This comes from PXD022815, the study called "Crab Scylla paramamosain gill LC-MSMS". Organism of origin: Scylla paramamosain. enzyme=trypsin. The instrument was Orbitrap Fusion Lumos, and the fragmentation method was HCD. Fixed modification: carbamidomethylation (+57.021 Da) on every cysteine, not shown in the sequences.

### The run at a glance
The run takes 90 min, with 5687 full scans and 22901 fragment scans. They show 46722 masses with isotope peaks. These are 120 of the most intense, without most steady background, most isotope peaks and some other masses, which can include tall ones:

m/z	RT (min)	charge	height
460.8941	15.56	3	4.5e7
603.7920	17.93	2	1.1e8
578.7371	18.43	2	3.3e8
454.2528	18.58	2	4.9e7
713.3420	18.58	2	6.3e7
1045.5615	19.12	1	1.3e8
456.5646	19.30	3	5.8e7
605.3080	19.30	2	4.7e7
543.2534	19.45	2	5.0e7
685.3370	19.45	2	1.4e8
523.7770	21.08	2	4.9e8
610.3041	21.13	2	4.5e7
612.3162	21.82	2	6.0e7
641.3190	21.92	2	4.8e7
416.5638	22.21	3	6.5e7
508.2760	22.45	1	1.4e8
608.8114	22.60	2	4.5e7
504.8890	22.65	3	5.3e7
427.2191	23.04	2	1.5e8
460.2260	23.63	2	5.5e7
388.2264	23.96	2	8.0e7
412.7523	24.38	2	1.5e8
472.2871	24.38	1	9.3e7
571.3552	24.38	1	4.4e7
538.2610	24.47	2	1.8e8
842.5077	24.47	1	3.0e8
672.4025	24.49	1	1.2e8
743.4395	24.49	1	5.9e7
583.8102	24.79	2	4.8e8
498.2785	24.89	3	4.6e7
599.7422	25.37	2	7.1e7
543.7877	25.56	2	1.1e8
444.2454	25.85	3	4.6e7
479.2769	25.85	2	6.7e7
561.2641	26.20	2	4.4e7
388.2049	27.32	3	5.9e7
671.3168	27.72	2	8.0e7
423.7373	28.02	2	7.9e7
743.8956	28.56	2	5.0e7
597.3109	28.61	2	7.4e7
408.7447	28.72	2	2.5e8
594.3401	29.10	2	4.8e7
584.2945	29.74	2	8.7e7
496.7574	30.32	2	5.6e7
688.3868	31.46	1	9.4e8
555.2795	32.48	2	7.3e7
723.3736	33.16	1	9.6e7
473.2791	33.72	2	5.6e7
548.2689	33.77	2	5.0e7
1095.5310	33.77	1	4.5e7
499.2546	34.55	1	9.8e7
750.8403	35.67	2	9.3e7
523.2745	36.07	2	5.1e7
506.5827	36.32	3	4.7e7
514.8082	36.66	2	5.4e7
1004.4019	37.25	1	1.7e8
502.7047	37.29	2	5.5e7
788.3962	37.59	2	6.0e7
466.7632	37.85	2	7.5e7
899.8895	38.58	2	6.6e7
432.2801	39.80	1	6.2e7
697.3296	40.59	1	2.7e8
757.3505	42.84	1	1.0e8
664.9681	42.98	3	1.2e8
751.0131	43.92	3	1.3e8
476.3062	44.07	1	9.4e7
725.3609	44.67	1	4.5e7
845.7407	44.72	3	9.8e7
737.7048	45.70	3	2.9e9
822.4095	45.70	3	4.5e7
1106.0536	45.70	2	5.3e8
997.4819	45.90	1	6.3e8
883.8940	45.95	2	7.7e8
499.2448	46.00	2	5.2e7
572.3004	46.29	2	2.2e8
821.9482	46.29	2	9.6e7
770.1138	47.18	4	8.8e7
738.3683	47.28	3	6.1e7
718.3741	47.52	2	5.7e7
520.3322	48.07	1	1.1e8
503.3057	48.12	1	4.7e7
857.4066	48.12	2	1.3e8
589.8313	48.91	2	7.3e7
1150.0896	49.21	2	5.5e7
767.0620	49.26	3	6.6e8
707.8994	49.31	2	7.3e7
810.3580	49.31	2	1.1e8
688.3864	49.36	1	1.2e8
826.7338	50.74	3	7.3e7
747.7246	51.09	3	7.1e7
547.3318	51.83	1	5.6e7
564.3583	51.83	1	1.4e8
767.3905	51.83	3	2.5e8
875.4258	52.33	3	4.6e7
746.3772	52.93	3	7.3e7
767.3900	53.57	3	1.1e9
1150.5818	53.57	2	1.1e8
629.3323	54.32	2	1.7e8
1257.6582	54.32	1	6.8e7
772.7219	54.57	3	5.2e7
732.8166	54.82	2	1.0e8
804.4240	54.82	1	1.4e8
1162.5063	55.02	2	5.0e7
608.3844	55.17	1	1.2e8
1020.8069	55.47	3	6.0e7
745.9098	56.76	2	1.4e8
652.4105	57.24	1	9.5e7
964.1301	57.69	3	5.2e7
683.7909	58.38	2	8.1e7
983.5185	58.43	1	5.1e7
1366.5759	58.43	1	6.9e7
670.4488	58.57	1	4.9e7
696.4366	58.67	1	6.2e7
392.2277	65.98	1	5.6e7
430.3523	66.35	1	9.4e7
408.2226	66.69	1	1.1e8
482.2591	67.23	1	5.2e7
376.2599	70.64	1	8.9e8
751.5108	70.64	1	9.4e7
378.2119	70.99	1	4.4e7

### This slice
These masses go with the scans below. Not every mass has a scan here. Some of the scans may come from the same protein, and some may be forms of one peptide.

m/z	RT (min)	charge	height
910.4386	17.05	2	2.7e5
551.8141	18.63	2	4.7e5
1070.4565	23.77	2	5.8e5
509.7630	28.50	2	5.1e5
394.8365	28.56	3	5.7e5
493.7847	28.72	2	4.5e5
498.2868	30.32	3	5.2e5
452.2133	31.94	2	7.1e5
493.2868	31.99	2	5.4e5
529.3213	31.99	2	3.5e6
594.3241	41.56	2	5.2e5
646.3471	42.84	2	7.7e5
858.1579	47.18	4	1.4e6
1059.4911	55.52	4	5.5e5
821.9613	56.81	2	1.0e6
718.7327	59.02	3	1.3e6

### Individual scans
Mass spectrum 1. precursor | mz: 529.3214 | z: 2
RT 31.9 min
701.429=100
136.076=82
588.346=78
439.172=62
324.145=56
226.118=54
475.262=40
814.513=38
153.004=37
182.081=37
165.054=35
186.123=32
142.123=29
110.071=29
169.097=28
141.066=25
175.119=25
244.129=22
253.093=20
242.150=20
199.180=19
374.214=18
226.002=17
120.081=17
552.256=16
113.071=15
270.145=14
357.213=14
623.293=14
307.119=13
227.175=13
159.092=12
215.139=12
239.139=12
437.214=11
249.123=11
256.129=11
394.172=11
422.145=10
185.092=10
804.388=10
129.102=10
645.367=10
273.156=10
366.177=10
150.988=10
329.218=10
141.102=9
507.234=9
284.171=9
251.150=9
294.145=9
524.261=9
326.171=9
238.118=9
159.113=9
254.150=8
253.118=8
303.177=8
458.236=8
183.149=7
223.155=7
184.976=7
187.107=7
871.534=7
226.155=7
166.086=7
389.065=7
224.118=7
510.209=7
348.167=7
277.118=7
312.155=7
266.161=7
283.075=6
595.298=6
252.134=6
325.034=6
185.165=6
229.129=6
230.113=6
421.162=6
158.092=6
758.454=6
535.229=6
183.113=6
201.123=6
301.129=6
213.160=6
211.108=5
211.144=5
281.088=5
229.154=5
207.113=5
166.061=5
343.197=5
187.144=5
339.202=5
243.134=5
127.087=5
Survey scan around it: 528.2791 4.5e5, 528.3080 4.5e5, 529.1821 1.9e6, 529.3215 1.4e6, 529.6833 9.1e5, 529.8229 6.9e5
Peptide: GSVIIITGAAR
Estimated probability: 0.98
Assigned peaks: [(175.119, "y_1"), (374.214, "y_4"), (475.262, "y_5"), (588.346, "y_6"), (701.429, "y_7"), (814.513, "y_8"), (244.129, "b_3"), (357.213, "b_4"), (158.092, "y_1-NH3"), (229.129, "y_2-NH3"), (458.236, "y_5-NH3"), (226.118, "b_3-H2O"), (339.202, "b_4-H2O"), (329.218, "a_4"), (230.113, "int. TGA"), (343.197, "int. ITGA")]

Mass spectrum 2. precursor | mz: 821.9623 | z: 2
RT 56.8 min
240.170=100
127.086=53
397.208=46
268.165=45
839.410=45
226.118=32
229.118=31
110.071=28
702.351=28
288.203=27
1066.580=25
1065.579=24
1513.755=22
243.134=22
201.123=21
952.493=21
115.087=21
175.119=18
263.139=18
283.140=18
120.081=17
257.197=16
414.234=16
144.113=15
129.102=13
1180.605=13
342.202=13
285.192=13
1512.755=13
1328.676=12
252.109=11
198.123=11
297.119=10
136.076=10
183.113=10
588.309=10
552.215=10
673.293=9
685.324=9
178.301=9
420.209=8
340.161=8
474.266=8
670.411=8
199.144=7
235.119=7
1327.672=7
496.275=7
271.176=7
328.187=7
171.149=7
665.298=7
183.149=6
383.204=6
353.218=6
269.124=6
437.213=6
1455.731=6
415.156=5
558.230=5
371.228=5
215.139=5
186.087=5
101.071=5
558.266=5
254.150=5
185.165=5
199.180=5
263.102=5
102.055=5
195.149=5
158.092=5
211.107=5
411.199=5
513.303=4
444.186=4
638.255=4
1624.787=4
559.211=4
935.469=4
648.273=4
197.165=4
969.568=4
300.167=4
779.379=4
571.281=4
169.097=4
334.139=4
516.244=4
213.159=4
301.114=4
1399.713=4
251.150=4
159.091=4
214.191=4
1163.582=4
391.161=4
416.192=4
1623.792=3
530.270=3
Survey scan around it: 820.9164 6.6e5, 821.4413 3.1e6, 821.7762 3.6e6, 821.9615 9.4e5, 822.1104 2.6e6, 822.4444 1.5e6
Peptide: no reliable match

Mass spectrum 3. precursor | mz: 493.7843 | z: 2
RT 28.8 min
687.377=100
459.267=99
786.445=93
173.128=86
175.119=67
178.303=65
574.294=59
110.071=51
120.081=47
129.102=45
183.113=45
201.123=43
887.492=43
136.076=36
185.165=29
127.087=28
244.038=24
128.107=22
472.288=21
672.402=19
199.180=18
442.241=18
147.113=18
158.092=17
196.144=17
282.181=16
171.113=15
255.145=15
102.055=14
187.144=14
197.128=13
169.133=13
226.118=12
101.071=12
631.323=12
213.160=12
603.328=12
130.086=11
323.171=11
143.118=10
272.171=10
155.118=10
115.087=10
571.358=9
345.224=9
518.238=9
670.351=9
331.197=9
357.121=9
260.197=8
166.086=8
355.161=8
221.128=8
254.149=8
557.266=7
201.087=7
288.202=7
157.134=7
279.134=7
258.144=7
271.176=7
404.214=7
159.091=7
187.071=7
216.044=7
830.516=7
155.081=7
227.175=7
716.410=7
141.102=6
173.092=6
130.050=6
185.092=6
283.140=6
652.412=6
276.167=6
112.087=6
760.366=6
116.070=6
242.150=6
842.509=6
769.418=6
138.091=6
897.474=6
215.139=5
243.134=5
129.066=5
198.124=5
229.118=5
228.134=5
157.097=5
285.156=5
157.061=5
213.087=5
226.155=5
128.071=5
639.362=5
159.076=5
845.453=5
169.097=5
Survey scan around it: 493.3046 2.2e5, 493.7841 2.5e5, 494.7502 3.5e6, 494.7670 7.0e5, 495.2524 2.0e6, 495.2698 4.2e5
Peptide: VTVLDNGLR
Estimated probability: 0.99
Assigned peaks: [(175.119, "y_1"), (288.202, "y_2"), (345.224, "y_3"), (459.267, "y_4"), (574.294, "y_5"), (687.377, "y_6"), (786.445, "y_7"), (887.492, "y_8"), (201.123, "b_2"), (158.092, "y_1-NH3"), (271.176, "y_2-NH3"), (442.241, "y_4-NH3"), (557.266, "y_5-NH3"), (279.134, "y_5-NH3++"), (670.351, "y_6-NH3"), (769.418, "y_7-NH3"), (183.113, "b_2-H2O"), (282.181, "b_3-H2O"), (173.128, "a_2"), (143.118, "int. GL-CO"), (171.113, "int. GL"), (185.165, "int. VL-CO"), (213.160, "int. VL"), (229.118, "int. LD"), (285.156, "int. NGL"), (112.087, "imm R-NH3")]

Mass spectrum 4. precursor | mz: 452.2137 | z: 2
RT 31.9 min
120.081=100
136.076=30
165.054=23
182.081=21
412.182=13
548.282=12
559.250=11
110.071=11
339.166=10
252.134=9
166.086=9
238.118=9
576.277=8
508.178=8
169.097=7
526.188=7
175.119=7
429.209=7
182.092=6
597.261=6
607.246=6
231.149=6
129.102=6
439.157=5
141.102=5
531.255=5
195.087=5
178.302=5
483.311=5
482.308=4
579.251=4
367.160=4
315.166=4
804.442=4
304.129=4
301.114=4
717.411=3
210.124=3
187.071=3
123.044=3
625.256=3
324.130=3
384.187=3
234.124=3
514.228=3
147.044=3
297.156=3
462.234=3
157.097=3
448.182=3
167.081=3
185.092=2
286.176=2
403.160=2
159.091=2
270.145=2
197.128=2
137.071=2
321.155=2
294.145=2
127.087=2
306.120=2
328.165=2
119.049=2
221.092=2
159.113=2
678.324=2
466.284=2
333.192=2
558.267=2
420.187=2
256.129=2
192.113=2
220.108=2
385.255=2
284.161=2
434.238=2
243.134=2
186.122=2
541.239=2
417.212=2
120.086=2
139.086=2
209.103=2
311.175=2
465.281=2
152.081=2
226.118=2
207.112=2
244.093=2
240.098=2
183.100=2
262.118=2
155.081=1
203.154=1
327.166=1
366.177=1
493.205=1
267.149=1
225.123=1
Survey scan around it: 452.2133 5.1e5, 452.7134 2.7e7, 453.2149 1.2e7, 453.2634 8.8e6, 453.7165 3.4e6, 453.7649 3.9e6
Peptide: HGEDSVIF
Estimated probability: 0.75
Alternatives: another sequence or form (confidence 0.25)
Assigned peaks: [(166.086, "y_1"), (195.087, "b_2"), (324.130, "b_3"), (439.157, "b_4"), (526.188, "b_5"), (625.256, "b_6"), (306.120, "b_3-H2O"), (508.178, "b_5-H2O"), (607.246, "b_6-H2O"), (304.129, "b_6-H2O++"), (597.261, "a_6"), (110.071, "imm H"), (120.081, "imm F")]

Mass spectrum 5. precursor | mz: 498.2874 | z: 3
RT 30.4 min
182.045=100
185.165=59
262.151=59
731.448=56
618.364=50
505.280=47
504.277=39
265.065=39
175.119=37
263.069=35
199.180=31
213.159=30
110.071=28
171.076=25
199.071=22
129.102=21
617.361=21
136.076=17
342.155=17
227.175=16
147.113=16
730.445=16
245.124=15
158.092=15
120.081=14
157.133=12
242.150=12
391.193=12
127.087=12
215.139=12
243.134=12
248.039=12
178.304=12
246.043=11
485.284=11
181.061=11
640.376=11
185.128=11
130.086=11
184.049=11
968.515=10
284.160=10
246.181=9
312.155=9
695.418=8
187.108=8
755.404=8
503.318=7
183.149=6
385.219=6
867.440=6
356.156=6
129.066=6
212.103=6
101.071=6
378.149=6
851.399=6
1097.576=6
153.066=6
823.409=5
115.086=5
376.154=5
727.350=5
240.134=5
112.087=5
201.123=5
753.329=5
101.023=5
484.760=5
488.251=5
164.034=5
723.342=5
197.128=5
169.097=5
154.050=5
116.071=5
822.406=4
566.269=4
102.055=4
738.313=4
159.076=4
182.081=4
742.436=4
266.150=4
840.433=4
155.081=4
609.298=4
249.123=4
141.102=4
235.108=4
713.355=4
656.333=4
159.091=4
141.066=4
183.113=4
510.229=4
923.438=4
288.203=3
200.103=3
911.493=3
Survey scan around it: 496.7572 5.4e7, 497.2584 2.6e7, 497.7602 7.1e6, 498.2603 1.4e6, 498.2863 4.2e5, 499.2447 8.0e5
Peptide: IVLAGAGGVDHGSLVK
Estimated probability: 0.99
Assigned peaks: [(147.113, "y_1"), (246.181, "y_2"), (503.318, "y_5"), (640.376, "y_6"), (755.404, "y_7"), (911.493, "y_9"), (968.515, "y_10"), (484.760, "y_10++"), (213.159, "b_2"), (129.102, "y_1-H2O"), (130.086, "y_1-NH3"), (215.139, "y_4-NH3++"), (185.165, "a_2"), (110.071, "imm H")]

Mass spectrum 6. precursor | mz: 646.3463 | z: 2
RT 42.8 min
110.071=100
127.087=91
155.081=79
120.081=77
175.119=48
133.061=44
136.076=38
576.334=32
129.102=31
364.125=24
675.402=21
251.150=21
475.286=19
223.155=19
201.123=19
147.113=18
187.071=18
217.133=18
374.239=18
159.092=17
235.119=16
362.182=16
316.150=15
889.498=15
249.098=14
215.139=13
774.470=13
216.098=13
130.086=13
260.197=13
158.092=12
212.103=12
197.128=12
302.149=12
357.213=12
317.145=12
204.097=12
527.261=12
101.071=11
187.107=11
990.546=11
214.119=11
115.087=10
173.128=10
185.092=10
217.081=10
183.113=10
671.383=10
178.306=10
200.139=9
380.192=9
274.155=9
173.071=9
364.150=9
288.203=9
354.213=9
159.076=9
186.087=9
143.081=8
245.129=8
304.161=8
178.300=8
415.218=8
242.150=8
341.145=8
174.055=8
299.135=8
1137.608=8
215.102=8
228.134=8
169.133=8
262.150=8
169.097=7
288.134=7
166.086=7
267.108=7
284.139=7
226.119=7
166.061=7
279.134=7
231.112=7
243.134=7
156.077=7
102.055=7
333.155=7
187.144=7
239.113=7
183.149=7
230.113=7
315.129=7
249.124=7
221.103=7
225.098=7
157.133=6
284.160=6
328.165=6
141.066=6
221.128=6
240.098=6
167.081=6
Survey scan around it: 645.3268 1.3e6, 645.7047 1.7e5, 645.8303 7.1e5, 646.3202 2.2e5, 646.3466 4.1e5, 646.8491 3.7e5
Peptide: GPFTDVVTSQLK
Estimated probability: 0.99
Assigned peaks: [(147.113, "y_1"), (260.197, "y_2"), (475.286, "y_4"), (576.334, "y_5"), (675.402, "y_6"), (774.470, "y_7"), (889.498, "y_8"), (990.546, "y_9"), (1137.608, "y_10"), (155.081, "b_2"), (302.149, "b_3"), (129.102, "y_1-H2O"), (130.086, "y_1-NH3"), (284.139, "b_3-H2O"), (127.087, "a_2"), (274.155, "a_3"), (299.135, "int. TSQ-H2O"), (316.150, "int. TDV"), (317.145, "int. TSQ"), (364.150, "int. FTD"), (415.218, "int. TDVV"), (101.071, "imm Q"), (120.081, "imm F")]

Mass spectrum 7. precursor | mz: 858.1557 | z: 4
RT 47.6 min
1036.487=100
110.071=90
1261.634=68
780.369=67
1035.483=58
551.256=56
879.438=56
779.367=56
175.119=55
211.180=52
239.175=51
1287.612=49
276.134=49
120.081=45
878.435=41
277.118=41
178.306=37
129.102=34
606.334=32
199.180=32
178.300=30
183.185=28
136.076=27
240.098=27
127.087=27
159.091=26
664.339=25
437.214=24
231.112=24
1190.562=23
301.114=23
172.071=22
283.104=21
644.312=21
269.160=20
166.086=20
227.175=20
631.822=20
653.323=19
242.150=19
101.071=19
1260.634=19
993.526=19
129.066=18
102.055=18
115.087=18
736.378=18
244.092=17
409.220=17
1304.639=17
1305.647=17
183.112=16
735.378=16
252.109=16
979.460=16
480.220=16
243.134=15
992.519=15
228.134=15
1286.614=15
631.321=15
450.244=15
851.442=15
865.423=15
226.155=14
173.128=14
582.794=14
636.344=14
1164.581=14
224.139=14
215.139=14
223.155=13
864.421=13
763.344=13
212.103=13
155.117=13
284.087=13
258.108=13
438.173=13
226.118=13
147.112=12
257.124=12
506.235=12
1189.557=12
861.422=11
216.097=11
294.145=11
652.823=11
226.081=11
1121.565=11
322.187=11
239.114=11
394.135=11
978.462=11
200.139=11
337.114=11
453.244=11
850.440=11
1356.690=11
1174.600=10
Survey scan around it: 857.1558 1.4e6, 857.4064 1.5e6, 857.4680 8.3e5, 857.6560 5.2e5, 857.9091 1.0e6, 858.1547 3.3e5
Peptide: not identified

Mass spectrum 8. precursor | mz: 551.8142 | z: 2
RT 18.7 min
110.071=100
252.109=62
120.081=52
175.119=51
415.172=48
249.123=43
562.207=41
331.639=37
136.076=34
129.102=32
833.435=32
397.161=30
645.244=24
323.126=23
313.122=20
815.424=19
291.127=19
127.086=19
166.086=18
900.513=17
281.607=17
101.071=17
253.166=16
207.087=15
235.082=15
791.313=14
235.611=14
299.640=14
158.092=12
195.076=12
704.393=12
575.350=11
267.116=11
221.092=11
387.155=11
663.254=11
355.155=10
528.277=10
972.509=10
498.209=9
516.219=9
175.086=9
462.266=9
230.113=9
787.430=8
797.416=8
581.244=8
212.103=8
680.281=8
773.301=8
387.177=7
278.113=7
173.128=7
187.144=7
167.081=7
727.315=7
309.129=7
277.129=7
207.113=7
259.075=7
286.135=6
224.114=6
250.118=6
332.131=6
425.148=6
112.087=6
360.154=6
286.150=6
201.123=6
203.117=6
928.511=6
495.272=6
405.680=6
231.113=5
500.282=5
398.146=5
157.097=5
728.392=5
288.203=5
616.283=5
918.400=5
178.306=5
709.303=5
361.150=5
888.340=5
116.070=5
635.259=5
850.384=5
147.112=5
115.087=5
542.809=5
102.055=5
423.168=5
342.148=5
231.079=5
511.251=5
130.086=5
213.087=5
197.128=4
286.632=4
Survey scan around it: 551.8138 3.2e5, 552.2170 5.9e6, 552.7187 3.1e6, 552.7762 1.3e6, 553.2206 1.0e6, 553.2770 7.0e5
Peptide: LREEISSLR
Estimated probability: 0.99
Assigned peaks: [(175.119, "y_1"), (288.203, "y_2"), (462.266, "y_4"), (575.350, "y_5"), (704.393, "y_6"), (833.435, "y_7"), (495.272, "y_8++"), (528.277, "b_4"), (728.392, "b_6"), (815.424, "b_7"), (928.511, "b_8"), (158.092, "y_1-NH3"), (972.509, "y_8-NH3"), (253.166, "b_2-NH3"), (511.251, "b_4-NH3"), (797.416, "b_7-H2O"), (500.282, "a_4"), (787.430, "a_7"), (900.513, "a_8"), (542.809, "p-H2O++"), (102.055, "imm E"), (112.087, "imm R-NH3")]

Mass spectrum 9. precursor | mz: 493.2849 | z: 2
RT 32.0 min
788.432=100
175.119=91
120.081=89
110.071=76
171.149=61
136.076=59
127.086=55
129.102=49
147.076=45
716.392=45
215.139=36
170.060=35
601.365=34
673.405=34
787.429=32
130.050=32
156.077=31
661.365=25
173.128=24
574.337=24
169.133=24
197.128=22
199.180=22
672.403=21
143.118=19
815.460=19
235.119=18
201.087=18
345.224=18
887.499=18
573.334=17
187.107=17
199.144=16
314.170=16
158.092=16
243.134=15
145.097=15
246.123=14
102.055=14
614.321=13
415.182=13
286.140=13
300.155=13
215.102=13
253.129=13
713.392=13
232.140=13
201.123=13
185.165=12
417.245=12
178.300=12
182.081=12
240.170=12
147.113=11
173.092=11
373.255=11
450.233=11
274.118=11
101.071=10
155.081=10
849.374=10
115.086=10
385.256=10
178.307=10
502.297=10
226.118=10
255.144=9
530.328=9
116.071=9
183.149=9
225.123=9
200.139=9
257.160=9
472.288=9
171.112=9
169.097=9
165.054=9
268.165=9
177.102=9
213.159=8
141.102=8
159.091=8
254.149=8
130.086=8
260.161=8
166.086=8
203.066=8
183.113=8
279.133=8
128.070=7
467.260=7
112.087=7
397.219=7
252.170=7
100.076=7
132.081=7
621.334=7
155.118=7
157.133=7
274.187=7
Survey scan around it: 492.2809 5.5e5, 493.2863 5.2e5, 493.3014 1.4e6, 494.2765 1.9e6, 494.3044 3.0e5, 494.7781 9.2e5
Peptide: VVDVAEVVR
Estimated probability: 0.99
Assigned peaks: [(175.119, "y_1"), (274.187, "y_2"), (373.255, "y_3"), (502.297, "y_4"), (573.334, "y_5"), (672.403, "y_6"), (787.429, "y_7"), (199.144, "b_2"), (314.170, "b_3"), (158.092, "y_1-NH3"), (257.160, "y_2-NH3"), (171.149, "a_2"), (102.055, "imm E"), (112.087, "imm R-NH3")]

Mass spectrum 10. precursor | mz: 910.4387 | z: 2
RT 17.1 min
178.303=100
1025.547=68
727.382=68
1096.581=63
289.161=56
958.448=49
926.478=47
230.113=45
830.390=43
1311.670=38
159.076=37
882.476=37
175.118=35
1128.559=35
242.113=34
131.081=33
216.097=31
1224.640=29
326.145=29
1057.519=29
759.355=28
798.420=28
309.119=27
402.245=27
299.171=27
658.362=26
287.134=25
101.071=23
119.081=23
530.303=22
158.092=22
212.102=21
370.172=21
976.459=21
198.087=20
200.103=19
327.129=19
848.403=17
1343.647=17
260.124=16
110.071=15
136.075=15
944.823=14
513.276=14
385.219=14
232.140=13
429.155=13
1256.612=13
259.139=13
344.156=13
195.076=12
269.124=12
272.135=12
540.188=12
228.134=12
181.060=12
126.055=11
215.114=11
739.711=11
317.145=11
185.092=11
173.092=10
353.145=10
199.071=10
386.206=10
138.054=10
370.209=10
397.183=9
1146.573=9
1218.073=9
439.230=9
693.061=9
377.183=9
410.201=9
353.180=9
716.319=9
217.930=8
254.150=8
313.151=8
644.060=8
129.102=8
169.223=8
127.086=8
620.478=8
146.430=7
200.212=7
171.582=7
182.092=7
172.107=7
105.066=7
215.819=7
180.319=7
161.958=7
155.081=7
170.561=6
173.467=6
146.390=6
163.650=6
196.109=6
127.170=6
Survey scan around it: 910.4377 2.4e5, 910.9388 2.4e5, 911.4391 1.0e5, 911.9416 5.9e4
Peptide: no reliable match

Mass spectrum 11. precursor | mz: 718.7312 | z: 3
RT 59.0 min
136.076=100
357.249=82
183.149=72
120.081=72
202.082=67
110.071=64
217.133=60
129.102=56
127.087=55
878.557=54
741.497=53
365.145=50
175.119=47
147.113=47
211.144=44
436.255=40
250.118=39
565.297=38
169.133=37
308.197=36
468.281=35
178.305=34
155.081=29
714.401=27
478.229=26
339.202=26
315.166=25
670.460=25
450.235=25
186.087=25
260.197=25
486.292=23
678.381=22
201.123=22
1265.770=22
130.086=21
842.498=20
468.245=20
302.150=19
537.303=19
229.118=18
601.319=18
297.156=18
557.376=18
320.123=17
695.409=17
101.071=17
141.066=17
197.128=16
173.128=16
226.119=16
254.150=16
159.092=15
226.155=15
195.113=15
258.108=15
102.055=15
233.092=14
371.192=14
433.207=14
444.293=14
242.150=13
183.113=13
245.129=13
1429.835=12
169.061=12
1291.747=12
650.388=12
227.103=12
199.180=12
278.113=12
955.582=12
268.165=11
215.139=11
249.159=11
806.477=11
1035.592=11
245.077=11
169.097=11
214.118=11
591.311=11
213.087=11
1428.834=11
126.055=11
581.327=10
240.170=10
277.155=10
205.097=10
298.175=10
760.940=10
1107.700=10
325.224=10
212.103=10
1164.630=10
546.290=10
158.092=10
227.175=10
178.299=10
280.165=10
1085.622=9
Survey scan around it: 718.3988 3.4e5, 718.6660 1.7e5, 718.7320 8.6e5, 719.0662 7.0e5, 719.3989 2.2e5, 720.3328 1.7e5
Peptide: unknown

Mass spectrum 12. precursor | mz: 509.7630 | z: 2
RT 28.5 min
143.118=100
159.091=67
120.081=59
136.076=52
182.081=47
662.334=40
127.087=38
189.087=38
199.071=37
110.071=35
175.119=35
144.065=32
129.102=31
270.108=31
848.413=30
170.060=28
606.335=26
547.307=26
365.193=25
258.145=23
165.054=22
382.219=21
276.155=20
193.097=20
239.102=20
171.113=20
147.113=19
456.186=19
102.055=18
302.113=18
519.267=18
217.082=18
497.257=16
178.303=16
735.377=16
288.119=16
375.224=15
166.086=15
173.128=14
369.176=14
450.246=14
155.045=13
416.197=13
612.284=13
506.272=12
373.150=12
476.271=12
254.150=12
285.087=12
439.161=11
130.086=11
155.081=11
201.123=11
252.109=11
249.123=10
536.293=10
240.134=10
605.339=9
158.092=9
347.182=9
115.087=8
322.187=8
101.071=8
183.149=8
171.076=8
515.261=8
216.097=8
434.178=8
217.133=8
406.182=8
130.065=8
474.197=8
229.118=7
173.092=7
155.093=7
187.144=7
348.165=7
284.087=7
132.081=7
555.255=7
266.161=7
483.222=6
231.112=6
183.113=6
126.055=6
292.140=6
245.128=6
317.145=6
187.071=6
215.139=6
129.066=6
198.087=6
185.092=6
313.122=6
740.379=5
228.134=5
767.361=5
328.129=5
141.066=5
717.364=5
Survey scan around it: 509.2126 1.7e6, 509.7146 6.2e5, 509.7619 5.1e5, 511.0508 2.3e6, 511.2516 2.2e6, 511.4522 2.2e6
Peptide: AVWDATVEK
Estimated probability: 0.99
Assigned peaks: [(147.113, "y_1"), (276.155, "y_2"), (375.224, "y_3"), (476.271, "y_4"), (547.307, "y_5"), (662.334, "y_6"), (848.413, "y_7"), (171.113, "b_2"), (129.102, "y_1-H2O"), (130.086, "y_1-NH3"), (258.145, "y_2-H2O"), (416.197, "y_7-NH3++"), (143.118, "a_2"), (270.108, "int. DAT-H2O"), (288.119, "int. DAT"), (373.150, "int. WDA"), (474.197, "int. WDAT"), (102.055, "imm E"), (159.091, "imm W")]

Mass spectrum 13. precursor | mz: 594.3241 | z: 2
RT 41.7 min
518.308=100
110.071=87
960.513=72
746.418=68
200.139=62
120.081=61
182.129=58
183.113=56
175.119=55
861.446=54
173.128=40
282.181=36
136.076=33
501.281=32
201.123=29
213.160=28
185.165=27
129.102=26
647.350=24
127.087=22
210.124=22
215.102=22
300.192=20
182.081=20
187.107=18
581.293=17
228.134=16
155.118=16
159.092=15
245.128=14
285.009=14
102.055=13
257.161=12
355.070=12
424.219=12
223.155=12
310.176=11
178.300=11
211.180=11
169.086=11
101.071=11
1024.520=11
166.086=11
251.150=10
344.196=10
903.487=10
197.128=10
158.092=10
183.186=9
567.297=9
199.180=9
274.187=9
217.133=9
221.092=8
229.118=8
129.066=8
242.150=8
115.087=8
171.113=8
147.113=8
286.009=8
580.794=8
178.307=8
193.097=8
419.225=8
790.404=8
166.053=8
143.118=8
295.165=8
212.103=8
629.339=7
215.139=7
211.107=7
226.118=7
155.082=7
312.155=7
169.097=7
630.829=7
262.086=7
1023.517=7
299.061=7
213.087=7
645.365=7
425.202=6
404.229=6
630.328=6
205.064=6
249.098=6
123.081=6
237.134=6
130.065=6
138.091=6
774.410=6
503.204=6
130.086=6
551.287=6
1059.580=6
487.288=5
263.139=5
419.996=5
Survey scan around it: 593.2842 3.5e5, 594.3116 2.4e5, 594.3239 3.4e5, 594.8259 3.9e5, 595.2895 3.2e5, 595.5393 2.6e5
Peptide: QVVDVEPFVR
Estimated probability: 0.99
Assigned peaks: [(175.119, "y_1"), (274.187, "y_2"), (518.308, "y_4"), (647.350, "y_5"), (746.418, "y_6"), (861.446, "y_7"), (960.513, "y_8"), (1059.580, "y_9"), (228.134, "b_2"), (158.092, "y_1-NH3"), (257.161, "y_2-NH3"), (404.229, "y_3-NH3"), (501.281, "y_4-NH3"), (629.339, "y_5-H2O"), (630.328, "y_5-NH3"), (210.124, "b_2-H2O"), (211.107, "b_2-NH3"), (310.176, "b_3-NH3"), (424.219, "b_4-H2O"), (425.202, "b_4-NH3"), (101.071, "a_1"), (200.139, "a_2"), (344.196, "int. PFV"), (102.055, "imm E"), (120.081, "imm F")]

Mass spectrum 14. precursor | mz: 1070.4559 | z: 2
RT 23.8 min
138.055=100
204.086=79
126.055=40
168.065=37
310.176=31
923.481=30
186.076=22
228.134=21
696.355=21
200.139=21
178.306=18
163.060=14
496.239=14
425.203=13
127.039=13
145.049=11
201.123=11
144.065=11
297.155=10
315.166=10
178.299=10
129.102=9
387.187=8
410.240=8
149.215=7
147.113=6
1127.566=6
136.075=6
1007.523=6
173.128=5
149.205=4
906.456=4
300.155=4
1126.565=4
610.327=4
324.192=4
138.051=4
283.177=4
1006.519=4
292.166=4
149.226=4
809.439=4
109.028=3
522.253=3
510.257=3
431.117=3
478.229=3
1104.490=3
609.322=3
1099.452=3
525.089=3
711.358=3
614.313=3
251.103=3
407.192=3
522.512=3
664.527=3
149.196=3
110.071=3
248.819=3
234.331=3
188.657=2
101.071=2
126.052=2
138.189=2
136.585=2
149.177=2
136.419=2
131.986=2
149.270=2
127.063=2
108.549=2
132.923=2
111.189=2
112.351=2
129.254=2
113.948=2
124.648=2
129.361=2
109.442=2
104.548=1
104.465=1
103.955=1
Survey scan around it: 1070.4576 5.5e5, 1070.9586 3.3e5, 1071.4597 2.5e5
Peptide: N(+1216.42)ISLADYK
Estimated probability: 0.90
Assigned peaks: [(147.113, "y_1"), (310.176, "y_2"), (425.203, "y_3"), (496.239, "y_4"), (609.322, "y_5"), (696.355, "y_6"), (809.439, "y_7"), (228.134, "b_2"), (315.166, "b_3"), (614.313, "b_6"), (129.102, "y_1-H2O"), (292.166, "y_2-H2O"), (407.192, "y_3-H2O"), (478.229, "y_4-H2O"), (297.155, "b_3-H2O"), (410.240, "b_4-H2O"), (200.139, "a_2"), (138.055, "HexNAc fragment oxonium"), (144.065, "HexNAc fragment oxonium"), (168.065, "HexNAc-2H2O oxonium"), (186.076, "HexNAc-H2O oxonium"), (204.086, "HexNAc oxonium"), (923.481, "Y0"), (1126.565, "Y1"), (173.128, "int. IS-CO"), (201.123, "int. IS"), (300.155, "int. LAD"), (387.187, "int. SLAD"), (136.075, "imm Y")]

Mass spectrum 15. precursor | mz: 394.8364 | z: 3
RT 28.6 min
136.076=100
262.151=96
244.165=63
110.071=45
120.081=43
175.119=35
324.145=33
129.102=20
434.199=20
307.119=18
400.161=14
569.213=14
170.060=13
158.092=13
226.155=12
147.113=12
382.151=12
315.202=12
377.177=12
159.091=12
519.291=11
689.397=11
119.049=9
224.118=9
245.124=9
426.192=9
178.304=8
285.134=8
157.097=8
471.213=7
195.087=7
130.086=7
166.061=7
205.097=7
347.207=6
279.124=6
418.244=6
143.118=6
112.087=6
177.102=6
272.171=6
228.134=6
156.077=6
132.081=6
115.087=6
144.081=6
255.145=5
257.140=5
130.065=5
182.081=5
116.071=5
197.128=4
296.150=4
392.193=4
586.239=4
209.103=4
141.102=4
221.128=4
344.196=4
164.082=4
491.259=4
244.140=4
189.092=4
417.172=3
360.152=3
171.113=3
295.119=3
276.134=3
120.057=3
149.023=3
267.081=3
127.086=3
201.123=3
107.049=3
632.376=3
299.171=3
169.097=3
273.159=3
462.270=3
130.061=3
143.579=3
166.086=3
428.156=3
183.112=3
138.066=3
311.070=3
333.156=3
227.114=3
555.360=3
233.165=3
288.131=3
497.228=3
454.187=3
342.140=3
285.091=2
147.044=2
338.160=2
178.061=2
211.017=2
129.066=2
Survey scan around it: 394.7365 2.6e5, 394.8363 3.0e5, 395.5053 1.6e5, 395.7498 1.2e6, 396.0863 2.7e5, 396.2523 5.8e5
Peptide: no confident match

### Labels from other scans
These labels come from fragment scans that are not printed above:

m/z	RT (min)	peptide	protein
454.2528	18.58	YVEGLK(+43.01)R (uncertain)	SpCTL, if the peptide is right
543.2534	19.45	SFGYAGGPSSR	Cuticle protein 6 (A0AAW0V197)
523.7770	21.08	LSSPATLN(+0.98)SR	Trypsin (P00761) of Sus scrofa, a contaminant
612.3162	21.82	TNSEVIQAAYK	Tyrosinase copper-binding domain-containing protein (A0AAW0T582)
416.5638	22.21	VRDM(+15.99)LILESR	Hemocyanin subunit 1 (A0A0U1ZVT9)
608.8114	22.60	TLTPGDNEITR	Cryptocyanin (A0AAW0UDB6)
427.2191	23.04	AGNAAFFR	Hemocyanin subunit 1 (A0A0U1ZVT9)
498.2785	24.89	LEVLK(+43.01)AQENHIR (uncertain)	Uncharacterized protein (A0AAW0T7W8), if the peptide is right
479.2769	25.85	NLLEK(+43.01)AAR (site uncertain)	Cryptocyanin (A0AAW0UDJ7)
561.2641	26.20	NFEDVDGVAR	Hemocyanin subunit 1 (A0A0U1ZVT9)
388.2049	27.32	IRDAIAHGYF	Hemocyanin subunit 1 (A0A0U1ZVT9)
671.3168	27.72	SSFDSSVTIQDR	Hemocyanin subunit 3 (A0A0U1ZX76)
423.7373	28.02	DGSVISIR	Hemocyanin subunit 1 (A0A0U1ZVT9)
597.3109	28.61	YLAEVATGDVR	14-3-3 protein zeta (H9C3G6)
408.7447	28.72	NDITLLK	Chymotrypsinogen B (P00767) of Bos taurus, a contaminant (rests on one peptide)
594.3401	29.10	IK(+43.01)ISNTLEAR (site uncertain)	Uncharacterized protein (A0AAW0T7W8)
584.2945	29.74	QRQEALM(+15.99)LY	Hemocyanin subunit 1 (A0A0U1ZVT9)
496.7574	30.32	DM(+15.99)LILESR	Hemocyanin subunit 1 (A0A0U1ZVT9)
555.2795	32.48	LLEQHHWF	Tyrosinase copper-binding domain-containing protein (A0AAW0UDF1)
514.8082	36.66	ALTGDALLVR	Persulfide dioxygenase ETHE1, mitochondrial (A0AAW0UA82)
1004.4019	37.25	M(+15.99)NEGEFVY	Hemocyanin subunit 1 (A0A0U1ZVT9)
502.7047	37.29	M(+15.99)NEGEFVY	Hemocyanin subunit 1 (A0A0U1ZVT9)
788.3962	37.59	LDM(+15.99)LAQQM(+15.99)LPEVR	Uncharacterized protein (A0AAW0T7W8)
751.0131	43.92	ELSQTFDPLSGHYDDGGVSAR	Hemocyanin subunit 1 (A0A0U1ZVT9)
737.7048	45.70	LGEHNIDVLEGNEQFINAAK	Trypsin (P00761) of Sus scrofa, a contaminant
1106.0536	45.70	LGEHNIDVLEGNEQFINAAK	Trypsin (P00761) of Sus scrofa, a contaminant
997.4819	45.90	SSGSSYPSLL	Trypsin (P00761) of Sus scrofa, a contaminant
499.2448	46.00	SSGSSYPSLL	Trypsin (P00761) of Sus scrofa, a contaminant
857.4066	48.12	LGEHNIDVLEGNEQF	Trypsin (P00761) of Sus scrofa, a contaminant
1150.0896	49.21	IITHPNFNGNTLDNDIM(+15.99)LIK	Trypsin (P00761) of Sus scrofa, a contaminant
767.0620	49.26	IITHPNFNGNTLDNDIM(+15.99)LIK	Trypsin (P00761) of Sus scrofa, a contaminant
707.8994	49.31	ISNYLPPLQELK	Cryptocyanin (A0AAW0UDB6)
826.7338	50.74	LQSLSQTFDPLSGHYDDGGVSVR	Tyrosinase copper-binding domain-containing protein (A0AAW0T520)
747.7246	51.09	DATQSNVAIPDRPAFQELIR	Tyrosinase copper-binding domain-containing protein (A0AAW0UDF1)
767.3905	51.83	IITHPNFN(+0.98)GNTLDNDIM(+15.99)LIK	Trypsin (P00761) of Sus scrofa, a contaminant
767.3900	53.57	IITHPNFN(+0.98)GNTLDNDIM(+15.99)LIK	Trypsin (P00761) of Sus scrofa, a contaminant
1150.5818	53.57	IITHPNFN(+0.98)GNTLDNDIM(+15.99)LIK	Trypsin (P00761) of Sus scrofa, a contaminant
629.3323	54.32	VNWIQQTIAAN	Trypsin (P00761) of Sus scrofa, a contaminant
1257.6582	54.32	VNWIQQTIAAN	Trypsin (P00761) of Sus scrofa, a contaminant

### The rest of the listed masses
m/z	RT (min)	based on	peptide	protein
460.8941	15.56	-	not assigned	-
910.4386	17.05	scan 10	not assigned	-
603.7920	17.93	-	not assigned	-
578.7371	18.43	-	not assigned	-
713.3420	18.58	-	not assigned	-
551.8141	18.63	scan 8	LREEISSLR	MSP domain-containing protein (A0AAW0T2V0)
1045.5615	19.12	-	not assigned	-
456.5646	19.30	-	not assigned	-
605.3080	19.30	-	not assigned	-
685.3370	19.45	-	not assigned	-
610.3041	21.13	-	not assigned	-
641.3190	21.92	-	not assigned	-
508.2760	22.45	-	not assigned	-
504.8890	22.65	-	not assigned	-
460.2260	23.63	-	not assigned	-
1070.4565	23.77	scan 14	N(+1216.42)ISLADYK	Glutathione peroxidase (A0AAW0TFT8)
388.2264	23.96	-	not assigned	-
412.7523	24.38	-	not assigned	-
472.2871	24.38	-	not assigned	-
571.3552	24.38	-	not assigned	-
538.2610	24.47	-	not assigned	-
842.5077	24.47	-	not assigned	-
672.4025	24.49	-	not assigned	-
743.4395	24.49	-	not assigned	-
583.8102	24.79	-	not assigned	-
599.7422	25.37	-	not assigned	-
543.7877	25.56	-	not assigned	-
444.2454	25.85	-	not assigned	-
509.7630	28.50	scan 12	AVWDATVEK	15-hydroxyprostaglandin dehydrogenase [NAD(+)] (A0AAW0U176)
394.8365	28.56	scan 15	not assigned	-
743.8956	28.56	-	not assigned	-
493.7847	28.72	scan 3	VTVLDNGLR	Mitochondrial-processing peptidase subunit beta (A0AAW0UGF3)
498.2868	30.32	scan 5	IVLAGAGGVDHGSLVK	Mitochondrial-processing peptidase subunit beta (A0AAW0UGF3)
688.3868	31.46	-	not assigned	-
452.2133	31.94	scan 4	HGEDSVIF (uncertain)	15-hydroxyprostaglandin dehydrogenase [NAD(+)] (A0AAW0U176), if the peptide is right
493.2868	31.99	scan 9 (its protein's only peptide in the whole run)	VVDVAEVVR	Ethylmalonyl-CoA decarboxylase (A0AAW0SWK9) (rests on one peptide)
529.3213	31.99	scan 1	GSVIIITGAAR	15-hydroxyprostaglandin dehydrogenase [NAD(+)] (A0AAW0U176)
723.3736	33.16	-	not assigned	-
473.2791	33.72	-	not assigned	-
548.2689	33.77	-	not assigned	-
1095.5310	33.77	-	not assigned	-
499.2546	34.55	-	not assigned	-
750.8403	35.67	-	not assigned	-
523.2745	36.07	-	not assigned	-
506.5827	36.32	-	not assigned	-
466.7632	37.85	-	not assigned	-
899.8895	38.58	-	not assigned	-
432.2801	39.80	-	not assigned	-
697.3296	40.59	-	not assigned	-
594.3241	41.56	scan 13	QVVDVEPFVR	Hemocytin (A0AAW0TU39)
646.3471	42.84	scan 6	GPFTDVVTSQLK	MSP domain-containing protein (A0AAW0T2V0)
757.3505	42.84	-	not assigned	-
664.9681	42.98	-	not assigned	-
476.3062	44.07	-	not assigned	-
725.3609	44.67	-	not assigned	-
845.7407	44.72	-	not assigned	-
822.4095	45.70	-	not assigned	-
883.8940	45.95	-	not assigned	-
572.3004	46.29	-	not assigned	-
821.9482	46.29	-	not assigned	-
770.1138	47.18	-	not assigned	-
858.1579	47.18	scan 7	not assigned	-
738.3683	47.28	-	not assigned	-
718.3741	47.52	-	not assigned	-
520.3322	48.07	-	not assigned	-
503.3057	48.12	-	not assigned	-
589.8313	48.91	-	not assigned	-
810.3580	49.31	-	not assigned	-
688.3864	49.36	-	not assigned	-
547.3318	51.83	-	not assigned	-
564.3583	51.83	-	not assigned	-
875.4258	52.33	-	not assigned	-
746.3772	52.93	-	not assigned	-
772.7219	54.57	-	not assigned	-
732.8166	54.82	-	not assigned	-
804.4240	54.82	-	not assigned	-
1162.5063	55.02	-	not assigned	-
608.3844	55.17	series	probably an ethoxylated polymer, one of a series with steps of C2H4O	-
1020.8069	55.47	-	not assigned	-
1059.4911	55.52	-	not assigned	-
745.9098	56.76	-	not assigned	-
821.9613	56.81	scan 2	not assigned	-
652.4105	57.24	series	probably an ethoxylated polymer, one of a series with steps of C2H4O	-
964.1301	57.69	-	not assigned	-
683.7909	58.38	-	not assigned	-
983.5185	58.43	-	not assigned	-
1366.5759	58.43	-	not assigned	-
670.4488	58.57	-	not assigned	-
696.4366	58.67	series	probably an ethoxylated polymer, one of a series with steps of C2H4O	-
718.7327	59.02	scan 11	not assigned	-
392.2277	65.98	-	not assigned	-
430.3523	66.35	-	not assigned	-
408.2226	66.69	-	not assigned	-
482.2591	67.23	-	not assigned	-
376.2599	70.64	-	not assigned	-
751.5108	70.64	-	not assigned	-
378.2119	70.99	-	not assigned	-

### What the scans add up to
- Scans 1 and 12: 2 peptides of 15-hydroxyprostaglandin dehydrogenase [NAD(+)] (O3P69_006842, A0AAW0U176). These scans cover residues 30-40 and 98-106 of its 281 residues. Scan 4 may belong here too.
- Scans 3 and 5: 2 peptides of Mitochondrial-processing peptidase subunit beta (O3P69_004166, A0AAW0UGF3). These scans cover residues 48-56 and 227-242 of its 461 residues.
- Scans 6 and 8: 2 peptides of MSP domain-containing protein (O3P69_018626, A0AAW0T2V0). These scans cover residues 20-31 and 174-182 of its 241 residues.